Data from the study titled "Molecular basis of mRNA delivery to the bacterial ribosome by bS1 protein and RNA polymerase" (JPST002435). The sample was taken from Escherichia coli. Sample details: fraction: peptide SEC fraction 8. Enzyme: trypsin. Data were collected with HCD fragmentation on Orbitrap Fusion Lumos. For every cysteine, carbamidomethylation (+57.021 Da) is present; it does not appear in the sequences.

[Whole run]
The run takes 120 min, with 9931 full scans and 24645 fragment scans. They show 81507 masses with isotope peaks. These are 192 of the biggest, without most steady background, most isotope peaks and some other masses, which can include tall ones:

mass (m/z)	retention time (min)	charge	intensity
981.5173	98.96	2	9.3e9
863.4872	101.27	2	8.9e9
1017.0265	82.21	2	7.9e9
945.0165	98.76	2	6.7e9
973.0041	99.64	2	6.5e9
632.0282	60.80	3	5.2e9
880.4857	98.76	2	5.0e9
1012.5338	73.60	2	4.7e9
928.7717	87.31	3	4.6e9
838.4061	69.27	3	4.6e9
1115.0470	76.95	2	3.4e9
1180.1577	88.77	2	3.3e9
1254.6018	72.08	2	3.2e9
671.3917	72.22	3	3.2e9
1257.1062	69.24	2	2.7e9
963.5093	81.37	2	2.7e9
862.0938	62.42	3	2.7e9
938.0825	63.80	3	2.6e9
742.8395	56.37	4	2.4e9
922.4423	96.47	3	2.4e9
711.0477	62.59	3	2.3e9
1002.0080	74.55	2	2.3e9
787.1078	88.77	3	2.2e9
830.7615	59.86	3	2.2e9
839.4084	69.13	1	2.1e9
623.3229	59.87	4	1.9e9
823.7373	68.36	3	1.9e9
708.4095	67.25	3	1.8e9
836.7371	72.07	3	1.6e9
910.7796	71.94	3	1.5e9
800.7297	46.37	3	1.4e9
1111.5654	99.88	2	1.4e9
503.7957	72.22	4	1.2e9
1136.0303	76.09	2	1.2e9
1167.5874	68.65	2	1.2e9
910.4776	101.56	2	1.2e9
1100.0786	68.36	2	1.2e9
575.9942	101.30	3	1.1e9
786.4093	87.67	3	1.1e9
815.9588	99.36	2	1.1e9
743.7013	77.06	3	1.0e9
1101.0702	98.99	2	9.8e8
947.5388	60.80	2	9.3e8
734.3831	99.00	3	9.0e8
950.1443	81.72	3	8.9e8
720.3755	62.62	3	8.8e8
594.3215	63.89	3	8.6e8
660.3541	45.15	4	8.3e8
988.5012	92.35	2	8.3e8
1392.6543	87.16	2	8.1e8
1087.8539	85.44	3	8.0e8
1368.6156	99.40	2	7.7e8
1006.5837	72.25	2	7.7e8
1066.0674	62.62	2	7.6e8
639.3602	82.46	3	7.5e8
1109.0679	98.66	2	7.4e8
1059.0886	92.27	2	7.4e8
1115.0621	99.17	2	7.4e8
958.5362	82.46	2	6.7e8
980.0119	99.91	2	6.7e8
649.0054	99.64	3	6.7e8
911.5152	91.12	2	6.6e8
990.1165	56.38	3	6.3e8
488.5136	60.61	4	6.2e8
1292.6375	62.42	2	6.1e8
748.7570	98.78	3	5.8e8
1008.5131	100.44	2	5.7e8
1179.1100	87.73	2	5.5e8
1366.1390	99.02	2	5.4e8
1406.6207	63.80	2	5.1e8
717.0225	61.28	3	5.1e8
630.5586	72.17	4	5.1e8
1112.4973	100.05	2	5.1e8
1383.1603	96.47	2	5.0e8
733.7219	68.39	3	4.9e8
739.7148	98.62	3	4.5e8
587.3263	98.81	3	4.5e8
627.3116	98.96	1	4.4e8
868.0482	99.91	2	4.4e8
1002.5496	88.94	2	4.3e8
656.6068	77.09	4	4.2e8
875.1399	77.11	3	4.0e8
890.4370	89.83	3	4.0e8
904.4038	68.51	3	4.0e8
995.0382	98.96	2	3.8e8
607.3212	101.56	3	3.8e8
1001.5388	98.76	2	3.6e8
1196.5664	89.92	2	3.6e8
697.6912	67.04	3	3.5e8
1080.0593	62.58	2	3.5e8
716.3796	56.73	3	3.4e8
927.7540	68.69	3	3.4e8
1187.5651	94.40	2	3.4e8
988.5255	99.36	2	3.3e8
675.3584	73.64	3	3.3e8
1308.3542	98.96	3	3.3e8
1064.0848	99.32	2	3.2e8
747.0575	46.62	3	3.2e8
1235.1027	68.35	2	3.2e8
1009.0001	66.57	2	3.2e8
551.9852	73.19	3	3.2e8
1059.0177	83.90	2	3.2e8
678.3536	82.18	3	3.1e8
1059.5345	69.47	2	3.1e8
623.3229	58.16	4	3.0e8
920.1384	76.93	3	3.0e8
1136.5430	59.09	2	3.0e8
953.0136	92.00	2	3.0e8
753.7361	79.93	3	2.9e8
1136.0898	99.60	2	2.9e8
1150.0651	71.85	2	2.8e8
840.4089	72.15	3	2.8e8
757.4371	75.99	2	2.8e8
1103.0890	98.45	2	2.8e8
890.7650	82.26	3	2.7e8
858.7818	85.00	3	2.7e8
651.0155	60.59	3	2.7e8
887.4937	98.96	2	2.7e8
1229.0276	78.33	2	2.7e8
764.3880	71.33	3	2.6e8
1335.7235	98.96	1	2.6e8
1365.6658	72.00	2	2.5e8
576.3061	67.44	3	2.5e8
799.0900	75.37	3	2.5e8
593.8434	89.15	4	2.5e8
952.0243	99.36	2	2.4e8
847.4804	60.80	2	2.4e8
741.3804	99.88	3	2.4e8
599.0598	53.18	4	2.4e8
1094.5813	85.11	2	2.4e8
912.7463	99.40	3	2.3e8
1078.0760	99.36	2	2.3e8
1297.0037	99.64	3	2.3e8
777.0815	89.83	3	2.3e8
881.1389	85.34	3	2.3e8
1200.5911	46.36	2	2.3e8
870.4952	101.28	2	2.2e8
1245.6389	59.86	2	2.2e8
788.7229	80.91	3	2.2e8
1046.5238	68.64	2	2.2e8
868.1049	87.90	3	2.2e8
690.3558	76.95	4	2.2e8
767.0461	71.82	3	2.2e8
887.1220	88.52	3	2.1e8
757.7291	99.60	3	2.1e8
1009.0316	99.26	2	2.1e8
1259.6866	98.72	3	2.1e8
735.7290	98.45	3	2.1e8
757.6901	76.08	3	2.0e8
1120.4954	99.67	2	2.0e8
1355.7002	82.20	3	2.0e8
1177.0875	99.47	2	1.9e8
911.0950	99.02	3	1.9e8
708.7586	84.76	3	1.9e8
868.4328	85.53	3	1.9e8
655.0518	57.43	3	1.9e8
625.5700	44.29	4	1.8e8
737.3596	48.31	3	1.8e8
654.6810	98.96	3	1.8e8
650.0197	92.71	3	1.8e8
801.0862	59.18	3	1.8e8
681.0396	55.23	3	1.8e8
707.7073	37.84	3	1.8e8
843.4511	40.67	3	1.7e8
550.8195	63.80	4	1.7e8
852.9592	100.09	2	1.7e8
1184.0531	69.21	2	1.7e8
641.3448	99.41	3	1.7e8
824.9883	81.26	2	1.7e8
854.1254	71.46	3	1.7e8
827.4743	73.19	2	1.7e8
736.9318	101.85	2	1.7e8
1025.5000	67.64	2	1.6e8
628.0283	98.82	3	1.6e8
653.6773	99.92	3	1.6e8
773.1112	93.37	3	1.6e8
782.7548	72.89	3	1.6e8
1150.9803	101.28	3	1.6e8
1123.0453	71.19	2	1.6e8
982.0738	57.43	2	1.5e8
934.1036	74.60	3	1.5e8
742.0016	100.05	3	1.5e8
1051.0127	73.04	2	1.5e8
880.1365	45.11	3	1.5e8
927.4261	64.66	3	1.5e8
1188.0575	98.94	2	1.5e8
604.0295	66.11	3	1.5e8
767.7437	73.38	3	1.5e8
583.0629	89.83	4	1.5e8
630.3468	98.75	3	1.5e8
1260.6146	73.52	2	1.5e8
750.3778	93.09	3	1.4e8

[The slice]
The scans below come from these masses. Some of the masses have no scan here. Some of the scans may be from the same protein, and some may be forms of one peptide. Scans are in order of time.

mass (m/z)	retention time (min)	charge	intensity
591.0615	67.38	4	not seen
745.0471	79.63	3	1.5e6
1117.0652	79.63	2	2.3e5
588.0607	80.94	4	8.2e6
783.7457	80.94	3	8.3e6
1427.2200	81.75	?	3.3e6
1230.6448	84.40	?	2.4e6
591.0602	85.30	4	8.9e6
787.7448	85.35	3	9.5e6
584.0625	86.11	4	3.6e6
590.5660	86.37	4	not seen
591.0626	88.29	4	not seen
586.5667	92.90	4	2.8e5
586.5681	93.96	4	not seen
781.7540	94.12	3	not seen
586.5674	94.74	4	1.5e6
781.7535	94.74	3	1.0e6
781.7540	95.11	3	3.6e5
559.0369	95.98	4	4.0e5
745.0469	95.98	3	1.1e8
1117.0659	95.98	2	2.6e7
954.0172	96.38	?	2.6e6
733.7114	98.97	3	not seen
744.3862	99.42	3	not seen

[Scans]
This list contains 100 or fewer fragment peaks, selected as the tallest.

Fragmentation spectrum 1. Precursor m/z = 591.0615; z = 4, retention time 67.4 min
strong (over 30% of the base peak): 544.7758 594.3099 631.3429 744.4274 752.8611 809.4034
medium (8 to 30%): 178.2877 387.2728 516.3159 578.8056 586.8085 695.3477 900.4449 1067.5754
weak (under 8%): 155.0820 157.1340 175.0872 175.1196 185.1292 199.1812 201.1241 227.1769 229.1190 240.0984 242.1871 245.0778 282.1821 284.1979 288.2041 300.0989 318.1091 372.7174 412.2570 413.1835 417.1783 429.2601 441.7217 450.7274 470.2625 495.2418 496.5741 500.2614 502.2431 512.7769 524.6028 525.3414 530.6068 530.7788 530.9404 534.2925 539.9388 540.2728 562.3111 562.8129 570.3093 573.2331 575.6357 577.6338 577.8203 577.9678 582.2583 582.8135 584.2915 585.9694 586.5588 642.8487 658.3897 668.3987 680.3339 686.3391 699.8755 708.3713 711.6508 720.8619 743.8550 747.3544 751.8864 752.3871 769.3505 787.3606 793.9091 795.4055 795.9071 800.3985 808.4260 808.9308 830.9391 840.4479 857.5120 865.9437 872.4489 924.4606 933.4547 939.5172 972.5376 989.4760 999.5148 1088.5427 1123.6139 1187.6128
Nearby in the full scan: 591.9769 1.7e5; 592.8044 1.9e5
Assigned peaks: y1+ +R at 175.12; y2+ +I at 288.20; y3+ +V at 387.27; y4+ +E at 516.32; y5+ +D at 631.34; y6+ +L at 744.43; y6++ at 372.72; y7+ +I at 857.51; y7++ at 429.26; y8+ +D at 972.54; b8+ at 989.48; b8++ at 495.24; b9+ +V at 1088.54; b9++ at 544.78; b10+ +V at 1187.61; b10++ at 594.31; b11++ +W(ox) at 695.35; b12++ +D at 752.86; b12+++ at 502.24; b13++ +I at 809.40; b13+++ at 539.94; b14++ +L at 865.94; b14+++ at 577.63; y9-H2O++ at 578.81; b10-CH4SO+ at 1123.61; b11-H2O++ at 686.34; b12-H2O++ at 743.86; b13-H2O++ at 800.40; p-H2O++++ at 586.56; p-NH3++++ at 586.81; internal-IL-CO at 199.18; internal-VE-CO at 201.12; internal-IL at 227.18; internal-VE at 229.12; internal-DE at 245.08; internal-W(ox)D at 318.11; internal-VW(ox)D at 417.18; b14+++ iso1 at 577.97
Peptide call: KM(ox)VEREEAVVW(ox)DILDEVIR
Certainty: 0.90
Source protein: DNA-directed RNA polymerase subunit beta' (rpoC, P0A8T8)

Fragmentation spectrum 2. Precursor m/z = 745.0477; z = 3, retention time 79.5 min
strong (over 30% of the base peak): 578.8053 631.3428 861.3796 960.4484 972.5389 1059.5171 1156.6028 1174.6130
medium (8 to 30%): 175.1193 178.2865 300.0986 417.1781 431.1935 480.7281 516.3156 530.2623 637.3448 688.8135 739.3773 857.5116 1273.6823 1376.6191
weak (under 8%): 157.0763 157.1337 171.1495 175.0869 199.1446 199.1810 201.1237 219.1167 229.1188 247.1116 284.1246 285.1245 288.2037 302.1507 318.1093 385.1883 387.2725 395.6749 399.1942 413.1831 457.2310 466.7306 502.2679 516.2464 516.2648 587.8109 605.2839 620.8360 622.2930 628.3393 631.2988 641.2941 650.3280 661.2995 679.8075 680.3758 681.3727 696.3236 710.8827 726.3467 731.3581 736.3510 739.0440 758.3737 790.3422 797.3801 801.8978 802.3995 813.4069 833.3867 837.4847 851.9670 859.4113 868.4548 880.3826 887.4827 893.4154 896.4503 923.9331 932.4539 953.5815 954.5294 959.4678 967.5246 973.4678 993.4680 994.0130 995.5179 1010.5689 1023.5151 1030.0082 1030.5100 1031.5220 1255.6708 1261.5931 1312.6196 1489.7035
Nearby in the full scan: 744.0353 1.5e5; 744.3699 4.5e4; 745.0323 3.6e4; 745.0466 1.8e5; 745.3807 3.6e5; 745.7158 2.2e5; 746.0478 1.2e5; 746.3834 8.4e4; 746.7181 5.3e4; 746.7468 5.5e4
Compared with scan 1, this peptide measures about 128.10 Da lighter. Recurring here: scan 1's y1+, y2+, y3+, y4+, y5+, y7+ and y8+. Shifted by that mass, divided by the ion's charge: scan 1's b8+ to 861.38 (b7+ here), b8++ to 431.19 (b7++ here), b9+ to 960.45 (b8+ here), b9++ to 480.73 (b8++ here), b10+ to 1059.52 (b9+ here).
Assigned peaks: y1+ +R at 175.12; y2+ +I at 288.20; y3+ +V at 387.27; y4+ +E at 516.32; y5+ +D at 631.34; y7+ +IL at 857.51; y8+ +D at 972.54; y9+ +W(ox) at 1174.61; y9++ at 587.81; y10+ +V at 1273.68; y10++ at 637.34; y16++ at 994.01; b2+ +M(ox)V at 247.11; b5+ +ERE at 661.30; b6+ +E at 790.34; b6++ at 395.67; b7+ +A at 861.38; b7++ at 431.19; b8+ +V at 960.45; b8++ at 480.73; b9+ +V at 1059.52; b9++ at 530.26; b10+ +W(ox) at 1261.59; b10++ at 631.30; b11+ +D at 1376.62; b11++ at 688.81; b12+ +I at 1489.70; b13++ +L at 801.90; b14++ +D at 859.41; b15++ +E at 923.93; b16++ +V at 973.47; b17++ +I at 1030.01; y8-H2O+ at 954.53; y9-H2O+ at 1156.60; y9-H2O++ at 578.81; y10-H2O+ at 1255.67; y10-H2O++ at 628.34; b6-CH4SO+ at 726.35; b7-CH4SO+ at 797.38; b8-CH4SO+ at 896.45; b9-CH4SO+ at 995.52; b10-H2O++ at 622.29; b11-CH4SO+ at 1312.62; b11-H2O++ at 679.81; b12-H2O++ at 736.35; a2+ at 219.12; a7+ at 833.39; a8+ at 932.45; a9+ at 1031.52; p-H2O+++ at 739.04; p-NH3+++ at 739.38; internal-VV-CO at 171.15; internal-VV at 199.14; internal-VE-CO at 201.12; internal-VE at 229.12; internal-VW(ox) at 302.15; internal-W(ox)D at 318.11; internal-VW(ox)D at 417.18; internal-DILD at 457.23; internal-VVW(ox)D at 516.25; b13++ iso1 at 802.40; b17++ iso1 at 1030.51
Peptide call: M(ox)VEREEAVVW(ox)DILDEVIR
Certainty: 0.90
Source protein: DNA-directed RNA polymerase subunit beta' (rpoC, P0A8T8)

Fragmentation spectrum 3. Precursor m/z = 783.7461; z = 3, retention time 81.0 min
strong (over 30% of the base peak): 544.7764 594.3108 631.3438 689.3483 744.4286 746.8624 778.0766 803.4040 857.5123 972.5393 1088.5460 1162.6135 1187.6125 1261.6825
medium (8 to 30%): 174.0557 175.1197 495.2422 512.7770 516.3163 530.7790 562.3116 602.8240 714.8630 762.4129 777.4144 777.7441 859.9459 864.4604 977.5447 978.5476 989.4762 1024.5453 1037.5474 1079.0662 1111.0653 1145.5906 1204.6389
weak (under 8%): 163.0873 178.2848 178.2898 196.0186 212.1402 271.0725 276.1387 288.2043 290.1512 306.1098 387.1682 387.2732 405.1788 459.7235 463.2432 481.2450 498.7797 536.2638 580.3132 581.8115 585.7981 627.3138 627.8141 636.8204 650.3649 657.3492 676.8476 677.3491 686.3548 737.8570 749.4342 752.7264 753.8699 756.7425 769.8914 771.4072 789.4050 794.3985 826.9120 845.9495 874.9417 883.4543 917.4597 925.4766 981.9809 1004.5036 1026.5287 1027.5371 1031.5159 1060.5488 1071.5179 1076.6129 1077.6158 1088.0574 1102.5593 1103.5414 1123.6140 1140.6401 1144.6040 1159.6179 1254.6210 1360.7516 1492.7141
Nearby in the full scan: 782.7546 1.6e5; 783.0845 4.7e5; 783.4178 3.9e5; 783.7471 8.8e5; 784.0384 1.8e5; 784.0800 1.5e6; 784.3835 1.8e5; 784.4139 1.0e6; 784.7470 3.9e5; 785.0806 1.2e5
Compared with scan 1, this peptide measures about 12.00 Da lighter. Recurring here: scan 1's y1+, y2+, y3+, y4+, y5+, y6+, y7+ and y8+. Shifted by that mass, divided by the ion's charge: that scan's b11++ to 689.35, b12++ to 746.86, b13++ to 803.40, b14++ to 859.95.
Assigned peaks: y1+ +R at 175.12; y2+ +I at 288.20; y3+ +V at 387.27; y4+ +E at 516.32; y5+ +D at 631.34; y6+ +L at 744.43; y7+ +I at 857.51; y8+ +D at 972.54; y9+ +W(kyn) at 1162.61; y9++ at 581.81; y10+ +V at 1261.68; y11+ +V at 1360.75; y17++ at 1037.55; y18++ +M(ox) at 1111.07; b2+ +KM(ox) at 276.14; b7++ at 459.72; b8+ +A at 989.48; b8++ at 495.24; b9+ +V at 1088.55; b9++ at 544.78; b10+ +V at 1187.61; b10++ at 594.31; b11++ +W(kyn) at 689.35; b12+ +D at 1492.71; b12++ at 746.86; b13++ +I at 803.40; b14++ +L at 859.95; b15++ +D at 917.46; b16++ +E at 981.98; b17++ +V at 1031.52; b18++ +I at 1088.06; y9-H2O+ at 1144.60; y9-NH3+ at 1145.59; y18-CH4SO++ at 1079.07; y18-NH3++ at 1102.56; b2-CH4SO+ at 212.14; b8-CH4SO+ at 925.48; b9-CH4SO+ at 1024.55; b9-NH3+ at 1071.52; b9-NH3++ at 536.26; b10-CH4SO+ at 1123.61; b10-NH3++ at 585.80; b12-H2O++ at 737.86; b13-H2O++ at 794.40; a9+ at 1060.55; a10+ at 1159.62; p-CH4SO+++ at 762.41; p-H2O+++ at 777.74; p-NH3+++ at 778.08; internal-VW(kyn) at 290.15; internal-W(kyn)D at 306.11; internal-VW(kyn)D at 405.18
Peptide call: KM(ox)VEREEAVVW(kyn)DILDEVIR
Certainty: 0.90
Source protein: DNA-directed RNA polymerase subunit beta' (rpoC, P0A8T8)

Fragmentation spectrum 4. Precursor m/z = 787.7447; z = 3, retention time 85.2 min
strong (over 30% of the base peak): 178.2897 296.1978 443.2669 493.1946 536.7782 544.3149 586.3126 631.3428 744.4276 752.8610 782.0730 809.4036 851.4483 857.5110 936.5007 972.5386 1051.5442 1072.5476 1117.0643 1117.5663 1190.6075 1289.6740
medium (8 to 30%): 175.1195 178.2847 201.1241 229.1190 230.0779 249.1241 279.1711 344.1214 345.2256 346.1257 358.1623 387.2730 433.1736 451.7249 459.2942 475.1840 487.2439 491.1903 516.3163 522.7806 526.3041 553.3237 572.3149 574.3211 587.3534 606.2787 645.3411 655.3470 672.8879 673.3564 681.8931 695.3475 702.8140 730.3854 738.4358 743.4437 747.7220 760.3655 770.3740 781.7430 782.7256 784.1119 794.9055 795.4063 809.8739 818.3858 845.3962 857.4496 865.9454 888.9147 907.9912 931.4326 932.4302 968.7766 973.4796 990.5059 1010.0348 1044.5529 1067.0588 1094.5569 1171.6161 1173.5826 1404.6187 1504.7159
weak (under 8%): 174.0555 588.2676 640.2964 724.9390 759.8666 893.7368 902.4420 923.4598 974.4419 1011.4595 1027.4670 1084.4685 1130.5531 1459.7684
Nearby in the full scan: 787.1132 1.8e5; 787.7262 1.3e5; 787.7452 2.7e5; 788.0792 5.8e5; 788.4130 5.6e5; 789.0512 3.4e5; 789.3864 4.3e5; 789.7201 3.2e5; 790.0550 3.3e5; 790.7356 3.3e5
Same neutral mass as scan 1, at another charge, but 18 min later. A modification may sit on another residue here, which would move the fragments between the two sites. The peaks in common include that scan's b14++, y1+, y3+, y4+, y5+, y6+, y7+ and y8+.
Assigned peaks: y1+ +R at 175.12; y3+ +VI at 387.27; y4+ +E at 516.32; y5+ +D at 631.34; y6+ +L at 744.43; y7+ +I at 857.51; y8+ +D at 972.54; y9+ +W(diox) at 1190.61; y10+ +V at 1289.67; y10++ at 645.34; y17++ at 1051.54; y18++ +M at 1117.06; b7+ at 902.44; b7++ at 451.72; b8+ +A at 973.48; b8++ at 487.24; b9+ +V at 1072.55; b9++ at 536.78; b10+ +V at 1171.62; b10++ at 586.31; b11++ +W(diox) at 695.35; b12+ +D at 1504.72; b12++ at 752.86; b13++ +I at 809.40; b14++ +L at 865.95; b15++ +D at 923.46; y9-NH3+ at 1173.58; a9+ at 1044.55; p-H2O+++ at 781.74; p-NH3+++ at 782.07; internal-VE-CO at 201.12; internal-VE at 229.12; internal-LDE at 358.16; internal-VW(diox)D at 433.17; y18++ iso1 at 1117.57
Peptide call: KMVEREEAVVW(diox)DILDEVIR
Certainty: 0.90
Source protein: DNA-directed RNA polymerase subunit beta' (rpoC, P0A8T8)

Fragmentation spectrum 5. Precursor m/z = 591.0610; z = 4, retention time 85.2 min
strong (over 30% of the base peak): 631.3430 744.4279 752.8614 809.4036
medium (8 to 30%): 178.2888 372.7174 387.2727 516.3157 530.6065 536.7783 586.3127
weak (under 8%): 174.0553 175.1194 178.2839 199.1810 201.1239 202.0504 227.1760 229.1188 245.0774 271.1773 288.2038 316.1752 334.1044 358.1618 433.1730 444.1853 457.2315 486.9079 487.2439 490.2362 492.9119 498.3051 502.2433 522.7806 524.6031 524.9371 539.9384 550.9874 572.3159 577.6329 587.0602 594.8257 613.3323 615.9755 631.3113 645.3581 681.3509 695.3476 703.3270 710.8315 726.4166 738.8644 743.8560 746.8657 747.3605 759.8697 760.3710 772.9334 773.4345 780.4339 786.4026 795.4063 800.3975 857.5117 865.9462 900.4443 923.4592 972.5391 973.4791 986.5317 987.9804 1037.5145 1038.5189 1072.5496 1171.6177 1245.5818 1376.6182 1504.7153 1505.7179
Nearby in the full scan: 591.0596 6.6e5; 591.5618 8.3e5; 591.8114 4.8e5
The same neutral mass as scan 4, at another charge and at about the same time. The peaks in common include scan 4's b15++, y1+, y3+, y4+, y5+, y6+, y7+ and y8+.
Assigned peaks: y1+ +R at 175.12; y2+ +I at 288.20; y3+ +V at 387.27; y4+ +E at 516.32; y5+ +D at 631.34; y5++ at 316.18; y6+ +L at 744.43; y6++ at 372.72; y7+ +I at 857.51; y8+ +D at 972.54; b8+ at 973.48; b8++ at 487.24; b9+ +V at 1072.55; b9++ at 536.78; b10+ +V at 1171.62; b10++ at 586.31; b11++ +W(diox) at 695.35; b12+ +D at 1504.72; b12++ at 752.86; b12+++ at 502.24; b13++ +I at 809.40; b13+++ at 539.94; b14++ +L at 865.95; b14+++ at 577.63; b15++ +D at 923.46; b15+++ at 615.98; b16++ +E at 987.98; b17++ +V at 1037.51; y2-NH3+ at 271.18; y4-H2O+ at 498.31; y5-H2O+ at 613.33; y6-H2O+ at 726.42; y13-NH3++ at 786.40; b12-H2O++ at 743.86; b13-H2O++ at 800.40; internal-IL-CO at 199.18; internal-VE-CO at 201.12; internal-IL at 227.18; internal-VE at 229.12; internal-DE at 245.08; internal-W(diox)D at 334.10; internal-LDE at 358.16; internal-VW(diox)D at 433.17; internal-DILD at 457.23; b12+ iso1 at 1505.72
Peptide call: KMVEREEAVVW(diox)DILDEVIR
Certainty: 0.90
Source protein: DNA-directed RNA polymerase subunit beta' (rpoC, P0A8T8)

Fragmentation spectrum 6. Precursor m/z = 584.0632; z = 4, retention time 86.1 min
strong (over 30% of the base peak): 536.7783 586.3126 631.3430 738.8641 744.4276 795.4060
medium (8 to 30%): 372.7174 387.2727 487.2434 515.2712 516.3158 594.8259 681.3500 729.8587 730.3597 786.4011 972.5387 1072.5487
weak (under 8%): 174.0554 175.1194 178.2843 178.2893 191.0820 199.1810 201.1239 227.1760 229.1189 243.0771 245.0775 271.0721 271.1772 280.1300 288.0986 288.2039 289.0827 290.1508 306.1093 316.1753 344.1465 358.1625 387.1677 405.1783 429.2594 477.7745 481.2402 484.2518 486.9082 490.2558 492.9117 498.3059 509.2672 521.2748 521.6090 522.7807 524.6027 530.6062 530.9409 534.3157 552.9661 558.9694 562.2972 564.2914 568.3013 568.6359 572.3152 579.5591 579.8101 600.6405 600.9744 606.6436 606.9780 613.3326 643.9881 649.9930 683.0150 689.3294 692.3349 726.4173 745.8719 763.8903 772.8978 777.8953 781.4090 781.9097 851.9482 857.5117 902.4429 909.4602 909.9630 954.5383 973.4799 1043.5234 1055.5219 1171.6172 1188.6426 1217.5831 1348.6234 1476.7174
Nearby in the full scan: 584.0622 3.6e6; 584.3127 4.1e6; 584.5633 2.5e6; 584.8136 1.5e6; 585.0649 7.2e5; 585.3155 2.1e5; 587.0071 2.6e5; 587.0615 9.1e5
Compared with scan 3, the neutral mass is about 15.99 Da lighter. The peaks in common include that scan's y1+, y2+, y3+, y4+, y5+, y6+, y7+ and y8+. Moved by the same mass, divided by the ion's charge: scan 3's b8+ to 973.48, b8++ to 487.24, b9+ to 1072.55, b9++ to 536.78, b10+ to 1171.62.
Assigned peaks: y1+ +R at 175.12; y2+ +I at 288.20; y3+ +V at 387.27; y4+ +E at 516.32; y5+ +D at 631.34; y5++ at 316.18; y6+ +L at 744.43; y6++ at 372.72; y7+ +I at 857.51; y7++ at 429.26; y8+ +D at 972.54; b7+ at 902.44; b8+ +A at 973.48; b8++ at 487.24; b9+ +V at 1072.55; b9++ at 536.78; b10+ +V at 1171.62; b10++ at 586.31; b11++ +W(kyn) at 681.35; b12+ +D at 1476.72; b12++ at 738.86; b12+++ at 492.91; b13++ +I at 795.41; b13+++ at 530.61; b14++ +L at 851.95; b14+++ at 568.30; b15++ +D at 909.46; b15+++ at 606.64; y2-NH3+ at 271.18; y4-H2O+ at 498.31; y5-H2O+ at 613.33; y6-H2O+ at 726.42; b9-NH3+ at 1055.52; b12-H2O++ at 729.86; b13-H2O++ at 786.40; p-H2O++++ at 579.56; p-NH3++++ at 579.81; internal-IL-CO at 199.18; internal-VE-CO at 201.12; internal-IL at 227.18; internal-VE at 229.12; internal-DE at 245.08; internal-VW(kyn) at 290.15; internal-W(kyn)D at 306.11; internal-DEV at 344.15; internal-LDE at 358.16; internal-VW(kyn)D at 405.18; b13+++ iso1 at 530.94; b14+++ iso1 at 568.64; b15+++ iso1 at 606.98; b12-H2O++ iso1 at 730.36; b15++ iso1 at 909.96
Peptide call: KMVEREEAVVW(kyn)DILDEVIR
Certainty: 0.90
Source protein: DNA-directed RNA polymerase subunit beta' (rpoC, P0A8T8)

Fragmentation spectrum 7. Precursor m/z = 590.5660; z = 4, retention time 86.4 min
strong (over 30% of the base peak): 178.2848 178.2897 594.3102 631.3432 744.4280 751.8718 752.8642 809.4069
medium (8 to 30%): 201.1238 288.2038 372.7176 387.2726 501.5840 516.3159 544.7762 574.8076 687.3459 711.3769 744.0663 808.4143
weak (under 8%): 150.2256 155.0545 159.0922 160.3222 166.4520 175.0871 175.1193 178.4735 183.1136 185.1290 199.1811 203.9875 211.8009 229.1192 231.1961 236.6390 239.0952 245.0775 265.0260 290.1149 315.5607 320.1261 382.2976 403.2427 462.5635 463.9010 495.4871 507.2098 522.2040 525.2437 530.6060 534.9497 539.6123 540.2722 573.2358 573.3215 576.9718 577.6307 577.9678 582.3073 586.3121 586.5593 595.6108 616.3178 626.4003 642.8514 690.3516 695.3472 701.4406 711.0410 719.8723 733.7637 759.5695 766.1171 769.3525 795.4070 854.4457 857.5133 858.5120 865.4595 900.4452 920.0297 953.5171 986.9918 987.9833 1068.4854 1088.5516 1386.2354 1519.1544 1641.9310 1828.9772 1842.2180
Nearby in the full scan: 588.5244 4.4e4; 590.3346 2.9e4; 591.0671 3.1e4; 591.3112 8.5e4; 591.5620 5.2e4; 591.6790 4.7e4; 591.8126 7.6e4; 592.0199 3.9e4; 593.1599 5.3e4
Assigned peaks: no ion series assigned
Peptide call: no reliable match

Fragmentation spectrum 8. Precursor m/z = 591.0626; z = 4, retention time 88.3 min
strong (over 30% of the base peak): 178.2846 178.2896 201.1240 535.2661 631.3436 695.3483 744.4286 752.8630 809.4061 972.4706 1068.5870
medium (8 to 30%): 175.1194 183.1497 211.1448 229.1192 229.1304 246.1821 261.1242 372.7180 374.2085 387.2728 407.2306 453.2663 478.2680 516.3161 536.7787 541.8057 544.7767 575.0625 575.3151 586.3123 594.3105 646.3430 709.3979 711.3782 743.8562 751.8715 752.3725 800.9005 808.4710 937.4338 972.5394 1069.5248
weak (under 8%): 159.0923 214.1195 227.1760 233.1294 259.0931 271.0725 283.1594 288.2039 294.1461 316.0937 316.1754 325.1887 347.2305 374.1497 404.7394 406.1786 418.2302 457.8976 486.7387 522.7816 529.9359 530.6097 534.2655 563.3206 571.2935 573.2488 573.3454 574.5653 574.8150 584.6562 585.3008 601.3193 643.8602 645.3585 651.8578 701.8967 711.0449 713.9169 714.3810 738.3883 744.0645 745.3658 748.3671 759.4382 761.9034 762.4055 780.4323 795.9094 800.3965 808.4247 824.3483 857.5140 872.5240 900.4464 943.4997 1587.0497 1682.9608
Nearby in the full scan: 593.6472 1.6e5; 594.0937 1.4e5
Same precursor as scan 5, but 3 min later. Shared peaks include scan 5's y3+, y4+, y5+, y5++, y6+, y6++, y7+ and y8+.
Assigned peaks: y1+ +R at 175.12; y2+ +I at 288.20; y3+ +V at 387.27; y4+ +E at 516.32; y5+ +D at 631.34; y5++ at 316.18; y6+ +L at 744.43; y6++ at 372.72; y7+ +I at 857.51; y8+ +D at 972.54; b9++ at 536.78; b10++ +V at 586.31; b11++ +W(diox) at 695.35; b12++ +D at 752.86; b13++ +I at 809.41; b12-H2O++ at 743.86; b13-H2O++ at 800.40; imm. W at 159.09
Peptide call: KMVEREEAVVW(diox)DILDEVIR
Certainty: 0.90
Source protein: DNA-directed RNA polymerase subunit beta' (rpoC, P0A8T8)

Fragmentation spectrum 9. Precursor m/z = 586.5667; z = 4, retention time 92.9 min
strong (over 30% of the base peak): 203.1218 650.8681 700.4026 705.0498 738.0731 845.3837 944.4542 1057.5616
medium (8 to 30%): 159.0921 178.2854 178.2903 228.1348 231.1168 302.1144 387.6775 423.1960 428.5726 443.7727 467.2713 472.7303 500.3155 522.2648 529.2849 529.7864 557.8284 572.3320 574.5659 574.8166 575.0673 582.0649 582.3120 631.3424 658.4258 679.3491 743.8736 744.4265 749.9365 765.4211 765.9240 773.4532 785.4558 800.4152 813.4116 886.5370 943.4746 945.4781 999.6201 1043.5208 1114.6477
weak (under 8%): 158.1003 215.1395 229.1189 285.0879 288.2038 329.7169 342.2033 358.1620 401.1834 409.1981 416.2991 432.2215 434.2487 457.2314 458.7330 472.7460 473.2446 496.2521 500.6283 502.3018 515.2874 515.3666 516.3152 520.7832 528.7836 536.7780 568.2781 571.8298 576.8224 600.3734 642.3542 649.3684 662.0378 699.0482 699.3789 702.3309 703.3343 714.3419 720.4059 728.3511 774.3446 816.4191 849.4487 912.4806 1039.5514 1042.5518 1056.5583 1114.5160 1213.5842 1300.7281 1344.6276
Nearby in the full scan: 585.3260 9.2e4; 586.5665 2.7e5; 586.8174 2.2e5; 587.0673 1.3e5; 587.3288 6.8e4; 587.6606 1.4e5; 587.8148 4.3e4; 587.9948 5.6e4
Assigned peaks: no ion series assigned
Peptide call: unidentified

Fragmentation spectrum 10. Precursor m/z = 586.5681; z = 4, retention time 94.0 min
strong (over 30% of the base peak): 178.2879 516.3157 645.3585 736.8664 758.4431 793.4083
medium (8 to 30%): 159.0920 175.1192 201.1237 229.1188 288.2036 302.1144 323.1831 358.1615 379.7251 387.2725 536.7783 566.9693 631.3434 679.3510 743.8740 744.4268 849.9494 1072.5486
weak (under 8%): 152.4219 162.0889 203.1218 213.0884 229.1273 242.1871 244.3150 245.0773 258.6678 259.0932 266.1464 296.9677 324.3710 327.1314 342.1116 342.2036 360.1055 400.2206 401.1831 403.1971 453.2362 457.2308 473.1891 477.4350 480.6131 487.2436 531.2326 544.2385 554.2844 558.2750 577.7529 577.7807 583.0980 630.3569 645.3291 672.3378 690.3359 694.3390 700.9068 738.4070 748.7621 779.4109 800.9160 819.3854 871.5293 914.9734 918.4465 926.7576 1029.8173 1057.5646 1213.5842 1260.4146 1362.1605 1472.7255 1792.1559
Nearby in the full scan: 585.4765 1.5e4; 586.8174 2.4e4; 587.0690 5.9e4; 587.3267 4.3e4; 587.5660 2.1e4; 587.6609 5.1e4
Assigned peaks: no ion series assigned
Peptide call: no confident match

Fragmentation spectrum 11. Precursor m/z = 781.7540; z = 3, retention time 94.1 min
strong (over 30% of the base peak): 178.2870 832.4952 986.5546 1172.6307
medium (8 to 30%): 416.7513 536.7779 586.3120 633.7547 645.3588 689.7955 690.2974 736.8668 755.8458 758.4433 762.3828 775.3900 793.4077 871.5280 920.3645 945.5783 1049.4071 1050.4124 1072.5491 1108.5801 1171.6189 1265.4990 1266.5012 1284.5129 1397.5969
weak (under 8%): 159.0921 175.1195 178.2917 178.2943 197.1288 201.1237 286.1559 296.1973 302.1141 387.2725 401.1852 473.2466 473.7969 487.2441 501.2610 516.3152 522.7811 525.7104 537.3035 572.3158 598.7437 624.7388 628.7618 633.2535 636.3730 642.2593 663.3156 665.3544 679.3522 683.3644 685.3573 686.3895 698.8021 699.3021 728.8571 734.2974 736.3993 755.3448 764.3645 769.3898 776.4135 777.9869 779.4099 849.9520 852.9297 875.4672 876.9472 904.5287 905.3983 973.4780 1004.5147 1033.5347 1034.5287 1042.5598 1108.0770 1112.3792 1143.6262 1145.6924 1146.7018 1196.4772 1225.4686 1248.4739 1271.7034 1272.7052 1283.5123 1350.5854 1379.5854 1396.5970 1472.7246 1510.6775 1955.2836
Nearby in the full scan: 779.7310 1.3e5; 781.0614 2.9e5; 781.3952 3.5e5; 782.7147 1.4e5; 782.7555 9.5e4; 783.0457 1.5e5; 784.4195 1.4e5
Assigned peaks: no ion series assigned
Peptide call: no peptide assigned

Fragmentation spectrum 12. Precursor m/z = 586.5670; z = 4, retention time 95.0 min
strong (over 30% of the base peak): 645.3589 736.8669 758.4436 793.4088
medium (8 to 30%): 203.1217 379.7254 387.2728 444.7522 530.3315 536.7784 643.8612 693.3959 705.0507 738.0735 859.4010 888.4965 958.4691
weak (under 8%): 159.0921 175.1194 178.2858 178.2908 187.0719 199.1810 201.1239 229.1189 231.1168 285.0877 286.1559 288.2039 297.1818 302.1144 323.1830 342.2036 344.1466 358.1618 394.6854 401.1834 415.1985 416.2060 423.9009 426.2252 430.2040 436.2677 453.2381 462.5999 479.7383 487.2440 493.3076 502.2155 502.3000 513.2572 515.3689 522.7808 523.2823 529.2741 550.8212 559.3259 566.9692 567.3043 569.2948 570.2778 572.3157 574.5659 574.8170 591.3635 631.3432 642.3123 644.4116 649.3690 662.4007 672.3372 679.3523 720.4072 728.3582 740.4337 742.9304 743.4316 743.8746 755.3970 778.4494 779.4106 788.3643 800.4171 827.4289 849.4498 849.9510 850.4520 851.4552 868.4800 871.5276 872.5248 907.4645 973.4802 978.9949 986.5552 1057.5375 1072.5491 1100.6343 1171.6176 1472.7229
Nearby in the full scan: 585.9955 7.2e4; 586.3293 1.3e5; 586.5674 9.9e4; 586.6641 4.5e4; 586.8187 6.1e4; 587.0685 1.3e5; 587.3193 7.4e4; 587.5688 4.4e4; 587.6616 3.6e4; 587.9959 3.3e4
Relative to scan 6, the neutral mass is about 10.02 Da heavier. Shared peaks include scan 6's b8+, b8++, b9+, b9++, b10+, y1+, y2+ and y3+.
Assigned peaks: y1+ +R at 175.12; y2+ +I at 288.20; y3+ +V at 387.27; y4+ +E(me) at 530.33; y5+ +D at 645.36; y5++ at 323.18; y6+ +L at 758.44; y6++ at 379.73; y7+ +I at 871.53; y7++ at 436.27; y8+ +D at 986.56; y14++ at 850.45; b8+ at 973.48; b8++ at 487.24; b9+ +V at 1072.55; b9++ at 536.78; b10+ +V at 1171.62; b11++ +W at 679.35; b11+++ at 453.24; b12+ +D at 1472.72; b12++ at 736.87; b13++ +I at 793.41; b13+++ at 529.27; b14++ +L at 849.95; b14+++ at 566.97; b15++ +D at 907.46; b16++ +E(me) at 978.99; y6-H2O+ at 740.43; b6-H2O+ at 755.40; b12-NH3++ at 728.36; internal-VE-CO at 201.12; internal-MV-CO at 203.12; internal-VE at 229.12; internal-MV at 231.12; internal-VW at 286.16; internal-WD at 302.11; internal-DIL at 342.20; internal-DE(me)V at 358.16; internal-VWD at 401.18; internal-ERE at 415.20; imm. W at 159.09; b14+++ iso1 at 567.30
Peptide call: KMVEREEAVVWDILDE(me)VIR
Certainty: 0.90
Source protein: DNA-directed RNA polymerase subunit beta' (rpoC, P0A8T8)

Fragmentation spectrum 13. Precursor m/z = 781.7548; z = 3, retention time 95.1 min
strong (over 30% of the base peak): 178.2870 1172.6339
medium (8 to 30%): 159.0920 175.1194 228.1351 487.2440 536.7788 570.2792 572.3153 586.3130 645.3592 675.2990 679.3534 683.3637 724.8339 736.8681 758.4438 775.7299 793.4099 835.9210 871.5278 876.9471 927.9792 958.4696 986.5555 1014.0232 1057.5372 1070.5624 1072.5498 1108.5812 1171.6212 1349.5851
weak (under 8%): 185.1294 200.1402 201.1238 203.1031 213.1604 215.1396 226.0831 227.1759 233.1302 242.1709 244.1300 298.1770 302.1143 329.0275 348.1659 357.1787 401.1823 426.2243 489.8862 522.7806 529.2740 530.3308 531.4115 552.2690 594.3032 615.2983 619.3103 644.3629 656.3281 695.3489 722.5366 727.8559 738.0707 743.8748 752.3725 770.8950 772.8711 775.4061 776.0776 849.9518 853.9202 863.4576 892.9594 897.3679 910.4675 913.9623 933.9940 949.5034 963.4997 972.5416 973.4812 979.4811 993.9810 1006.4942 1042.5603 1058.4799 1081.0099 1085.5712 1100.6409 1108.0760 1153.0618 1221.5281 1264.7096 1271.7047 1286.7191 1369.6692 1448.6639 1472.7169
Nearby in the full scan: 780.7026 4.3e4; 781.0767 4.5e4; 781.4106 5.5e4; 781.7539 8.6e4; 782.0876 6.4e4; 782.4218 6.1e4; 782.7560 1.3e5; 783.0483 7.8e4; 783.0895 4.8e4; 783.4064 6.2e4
The same neutral mass as scan 12, in a different charge state and at about the same time. Recurring here: scan 12's b13++, b14++, y1+, y4+, y5+, y6+, y7+ and y8+.
Assigned peaks: y1+ +R at 175.12; y4+ +E(me)VI at 530.33; y5+ +D at 645.36; y6+ +L at 758.44; y7+ +I at 871.53; y8+ +D at 986.56; y9+ +W at 1172.63; y10+ +V at 1271.70; y17++ at 1042.56; y18++ +M at 1108.08; b5+ at 644.36; b8+ +EEA at 973.48; b8++ at 487.24; b9+ +V at 1072.55; b9++ at 536.78; b10+ +V at 1171.62; b10++ at 586.31; b11++ +W at 679.35; b12+ +D at 1472.72; b12++ at 736.87; b13++ +I at 793.41; b14++ +L at 849.95; b12-H2O++ at 727.86; p-NH3+++ at 776.08; internal-VI at 213.16; internal-IL at 227.18; internal-WD at 302.11; internal-VWD at 401.18; imm. W at 159.09; y18++ iso1 at 1108.58
Peptide call: KMVEREEAVVWDILDE(me)VIR
Certainty: 0.85
Source protein: DNA-directed RNA polymerase subunit beta' (rpoC, P0A8T8)

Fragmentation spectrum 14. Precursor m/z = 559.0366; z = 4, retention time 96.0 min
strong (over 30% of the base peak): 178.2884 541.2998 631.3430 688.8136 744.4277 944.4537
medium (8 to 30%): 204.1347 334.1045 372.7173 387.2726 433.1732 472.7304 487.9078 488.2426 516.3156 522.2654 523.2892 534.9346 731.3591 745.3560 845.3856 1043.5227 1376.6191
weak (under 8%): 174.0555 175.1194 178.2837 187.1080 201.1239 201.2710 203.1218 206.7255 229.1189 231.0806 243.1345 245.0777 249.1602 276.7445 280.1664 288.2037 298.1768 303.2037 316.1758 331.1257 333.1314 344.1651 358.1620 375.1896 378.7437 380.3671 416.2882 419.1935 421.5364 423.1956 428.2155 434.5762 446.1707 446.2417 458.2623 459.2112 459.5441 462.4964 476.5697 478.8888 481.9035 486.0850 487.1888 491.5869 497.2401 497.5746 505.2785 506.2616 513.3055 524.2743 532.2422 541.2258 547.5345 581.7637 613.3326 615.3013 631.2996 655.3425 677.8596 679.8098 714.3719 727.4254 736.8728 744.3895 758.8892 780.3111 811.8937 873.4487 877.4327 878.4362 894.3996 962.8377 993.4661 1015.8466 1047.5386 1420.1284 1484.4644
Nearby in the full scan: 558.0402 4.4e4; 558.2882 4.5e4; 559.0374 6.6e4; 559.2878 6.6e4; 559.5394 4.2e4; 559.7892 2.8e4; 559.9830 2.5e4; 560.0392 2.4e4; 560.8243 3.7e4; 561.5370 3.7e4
Against scan 4, this peptide measures about 128.09 Da lighter. The peaks in common include that scan's y1+, y3+, y4+, y5+ and y6+. Shifted by that mass, divided by the ion's charge: scan 4's b8+ to 845.39 (b7+ here), b8++ to 423.20 (b7++ here), b9+ to 944.45 (b8+ here), b9++ to 472.73 (b8++ here), b10+ to 1043.52 (b9+ here).
Assigned peaks: y1+ +R at 175.12; y2+ +I at 288.20; y3+ +V at 387.27; y4+ +E at 516.32; y5+ +D at 631.34; y5++ at 316.18; y6+ +L at 744.43; y6++ at 372.72; b7+ at 845.39; b7++ at 423.20; b8+ +V at 944.45; b8++ at 472.73; b9+ +V at 1043.52; b9++ at 522.27; b10++ +W(diox) at 631.30; b11+ +D at 1376.62; b11++ at 688.81; b12++ +I at 745.36; y5-H2O+ at 613.33; b11-H2O++ at 679.81; a2+ at 203.12; internal-VE-CO at 201.12; internal-VE at 229.12; internal-DE at 245.08; internal-W(diox)D at 334.10; internal-LDE at 358.16; internal-VW(diox)D at 433.17; internal-VVW(diox)D at 532.24
Peptide call: MVEREEAVVW(diox)DILDEVIR
Certainty: 0.90
Source protein: DNA-directed RNA polymerase subunit beta' (rpoC, P0A8T8)

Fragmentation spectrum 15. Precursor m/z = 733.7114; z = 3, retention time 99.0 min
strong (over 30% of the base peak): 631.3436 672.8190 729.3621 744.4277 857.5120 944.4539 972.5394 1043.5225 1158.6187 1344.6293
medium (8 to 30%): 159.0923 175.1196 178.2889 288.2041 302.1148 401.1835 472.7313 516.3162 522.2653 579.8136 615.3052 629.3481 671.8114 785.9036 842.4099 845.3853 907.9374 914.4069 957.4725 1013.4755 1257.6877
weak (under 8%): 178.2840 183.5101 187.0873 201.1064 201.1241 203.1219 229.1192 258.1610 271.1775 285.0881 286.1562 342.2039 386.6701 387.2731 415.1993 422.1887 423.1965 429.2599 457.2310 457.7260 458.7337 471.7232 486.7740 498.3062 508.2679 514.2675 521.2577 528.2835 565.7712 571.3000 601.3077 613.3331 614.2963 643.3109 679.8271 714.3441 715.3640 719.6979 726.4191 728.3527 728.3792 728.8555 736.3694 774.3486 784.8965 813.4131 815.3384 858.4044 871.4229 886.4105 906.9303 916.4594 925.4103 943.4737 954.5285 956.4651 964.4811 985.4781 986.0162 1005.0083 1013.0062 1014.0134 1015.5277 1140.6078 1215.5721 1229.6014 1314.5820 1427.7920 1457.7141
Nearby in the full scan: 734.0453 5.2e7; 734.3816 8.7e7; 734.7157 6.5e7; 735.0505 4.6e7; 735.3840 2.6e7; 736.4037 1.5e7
Assigned peaks: y1+ +R at 175.12; y2+ +I at 288.20; y3+ +V at 387.27; y4+ +E at 516.32; y5+ +D at 631.34; y6+ +L at 744.43; y7+ +I at 857.51; y7++ at 429.26; y8+ +D at 972.54; y8++ at 486.77; y9+ +W at 1158.62; y9++ at 579.81; y10+ +V at 1257.69; y10++ at 629.35; y12+ +AV at 1427.79; b6++ at 386.67; b7++ +A at 422.19; b8++ +V at 471.72; b9++ +V at 521.26; b10++ +W at 614.30; b11++ +D at 671.81; b12++ +I at 728.35; b13++ +L at 784.90; b14++ +D at 842.41; b15++ +E at 906.93; b16++ +V at 956.47; b17++ +I at 1013.01; y2-NH3+ at 271.18; y4-H2O+ at 498.31; y5-H2O+ at 613.33; y6-H2O+ at 726.42; y8-H2O+ at 954.53; y9-H2O+ at 1140.61; y9-NH3++ at 571.30; b8-NH3+ at 925.41; internal-DI-CO at 201.12; internal-DI at 229.12; internal-VW-CO at 258.16; internal-VW at 286.16; internal-WD at 302.11; internal-DIL at 342.20; internal-VWD at 401.18; internal-WDI at 415.20; internal-DILD at 457.23; internal-VWDI at 514.27; internal-WDIL at 528.28; imm. W at 159.09; b12++ iso1 at 728.86
Peptide call: M(ox)VE(-h2o)REEAVVWDILDEVIR
Certainty: 0.25
Competing matches: M(ox)VERE(-h2o)EAVVWDILDEVIR 0.25; M(ox)VEREE(-h2o)AVVWDILDEVIR 0.25
Source protein: DNA-directed RNA polymerase subunit beta' (rpoC, P0A8T8), if the peptide is right

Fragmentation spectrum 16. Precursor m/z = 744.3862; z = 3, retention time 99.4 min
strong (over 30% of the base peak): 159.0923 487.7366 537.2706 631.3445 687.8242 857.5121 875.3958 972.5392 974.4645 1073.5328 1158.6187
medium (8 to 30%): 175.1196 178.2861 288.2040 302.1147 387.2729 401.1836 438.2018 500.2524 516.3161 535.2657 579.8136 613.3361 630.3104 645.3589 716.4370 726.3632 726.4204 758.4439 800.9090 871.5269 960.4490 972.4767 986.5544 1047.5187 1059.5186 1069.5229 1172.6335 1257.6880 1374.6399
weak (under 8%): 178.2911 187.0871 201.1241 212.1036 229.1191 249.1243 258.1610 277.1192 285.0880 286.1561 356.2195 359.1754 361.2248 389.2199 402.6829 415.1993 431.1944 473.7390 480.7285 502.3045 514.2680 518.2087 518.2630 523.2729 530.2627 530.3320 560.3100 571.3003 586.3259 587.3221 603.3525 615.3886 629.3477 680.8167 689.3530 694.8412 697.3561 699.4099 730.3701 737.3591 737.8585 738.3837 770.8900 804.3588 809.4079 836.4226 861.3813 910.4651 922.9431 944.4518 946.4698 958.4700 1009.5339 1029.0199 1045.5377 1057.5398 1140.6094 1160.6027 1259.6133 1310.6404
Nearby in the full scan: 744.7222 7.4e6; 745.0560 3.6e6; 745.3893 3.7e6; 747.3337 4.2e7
Assigned peaks: y1+ +R at 175.12; y2+ +I at 288.20; y3+ +V at 387.27; y4+ +E at 516.32; y5+ +D at 631.34; y7+ +IL at 857.51; y8+ +D at 972.54; y9+ +W at 1158.62; y9++ at 579.81; y10+ +V at 1257.69; y10++ at 629.35; b6+ at 804.36; b6++ at 402.68; b7+ +A at 875.40; b7++ at 438.20; b8+ +V at 974.46; b8++ at 487.74; b9+ +V at 1073.53; b9++ at 537.27; b10+ +W at 1259.61; b10++ at 630.31; b11+ +D at 1374.64; b11++ at 687.82; b13++ +IL at 800.91; b15++ +DE at 922.94; b16++ +V at 972.48; b17++ +I at 1029.02; y5-H2O+ at 613.34; y6-H2O+ at 726.42; y9-H2O+ at 1140.61; y9-NH3++ at 571.30; b8-CH4SO+ at 910.47; b9-CH4SO+ at 1009.53; b11-CH4SO+ at 1310.64; a8+ at 946.47; a9+ at 1045.54; p-H2O+++ at 738.38; internal-DI-CO at 201.12; internal-DI at 229.12; internal-VW-CO at 258.16; internal-VW at 286.16; internal-WD at 302.11; internal-VWD at 401.18; internal-WDI at 415.20; internal-VVWD at 500.25; internal-VWDI at 514.27; imm. W at 159.09
Peptide call: M(ox)VE(me)REEAVVWDILDEVIR
Certainty: 0.25
Competing matches: M(ox)VERE(me)EAVVWDILDEVIR 0.25; M(ox)VEREE(me)AVVWDILDEVIR 0.25; M(ox)VER(me)EEAVVWDILDEVIR 0.15
Source protein: DNA-directed RNA polymerase subunit beta' (rpoC, P0A8T8)

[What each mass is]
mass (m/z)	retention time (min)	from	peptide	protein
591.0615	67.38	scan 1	KM(ox)VEREEAVVW(ox)DILDEVIR	rpoC
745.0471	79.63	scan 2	M(ox)VEREEAVVW(ox)DILDEVIR	rpoC
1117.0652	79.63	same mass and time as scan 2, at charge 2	M(ox)VEREEAVVW(ox)DILDEVIR	rpoC
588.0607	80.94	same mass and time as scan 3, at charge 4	KM(ox)VEREEAVVW(kyn)DILDEVIR	rpoC
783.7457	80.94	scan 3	KM(ox)VEREEAVVW(kyn)DILDEVIR	rpoC
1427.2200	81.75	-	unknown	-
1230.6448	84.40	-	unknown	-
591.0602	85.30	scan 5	KMVEREEAVVW(diox)DILDEVIR	rpoC
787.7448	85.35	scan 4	KMVEREEAVVW(diox)DILDEVIR	rpoC
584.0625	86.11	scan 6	KMVEREEAVVW(kyn)DILDEVIR	rpoC
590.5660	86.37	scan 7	unknown	-
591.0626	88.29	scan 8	KMVEREEAVVW(diox)DILDEVIR	rpoC
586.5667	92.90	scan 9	unknown	-
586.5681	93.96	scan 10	unknown	-
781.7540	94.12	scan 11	unknown	-
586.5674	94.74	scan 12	KMVEREEAVVWDILDE(me)VIR	rpoC
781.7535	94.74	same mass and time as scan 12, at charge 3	KMVEREEAVVWDILDE(me)VIR	rpoC
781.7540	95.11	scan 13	KMVEREEAVVWDILDE(me)VIR	rpoC
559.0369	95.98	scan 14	MVEREEAVVW(diox)DILDEVIR	rpoC
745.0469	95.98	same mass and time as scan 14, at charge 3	MVEREEAVVW(diox)DILDEVIR	rpoC
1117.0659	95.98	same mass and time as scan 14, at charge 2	MVEREEAVVW(diox)DILDEVIR	rpoC
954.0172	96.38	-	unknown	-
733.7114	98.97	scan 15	M(ox)VE(-h2o)REEAVVWDILDEVIR (only a guess)	rpoC, if the peptide is right
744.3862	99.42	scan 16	M(ox)VE(me)REEAVVWDILDEVIR (site uncertain)	rpoC

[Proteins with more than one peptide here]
- Scans 1, 2, 3, 4, 5, 6, 8, 12, 13, 14 and 16: 2 peptides of DNA-directed RNA polymerase subunit beta' (rpoC, P0A8T8). These scans cover residues 399-417 of its 1407 residues. Scan 15 may belong here too.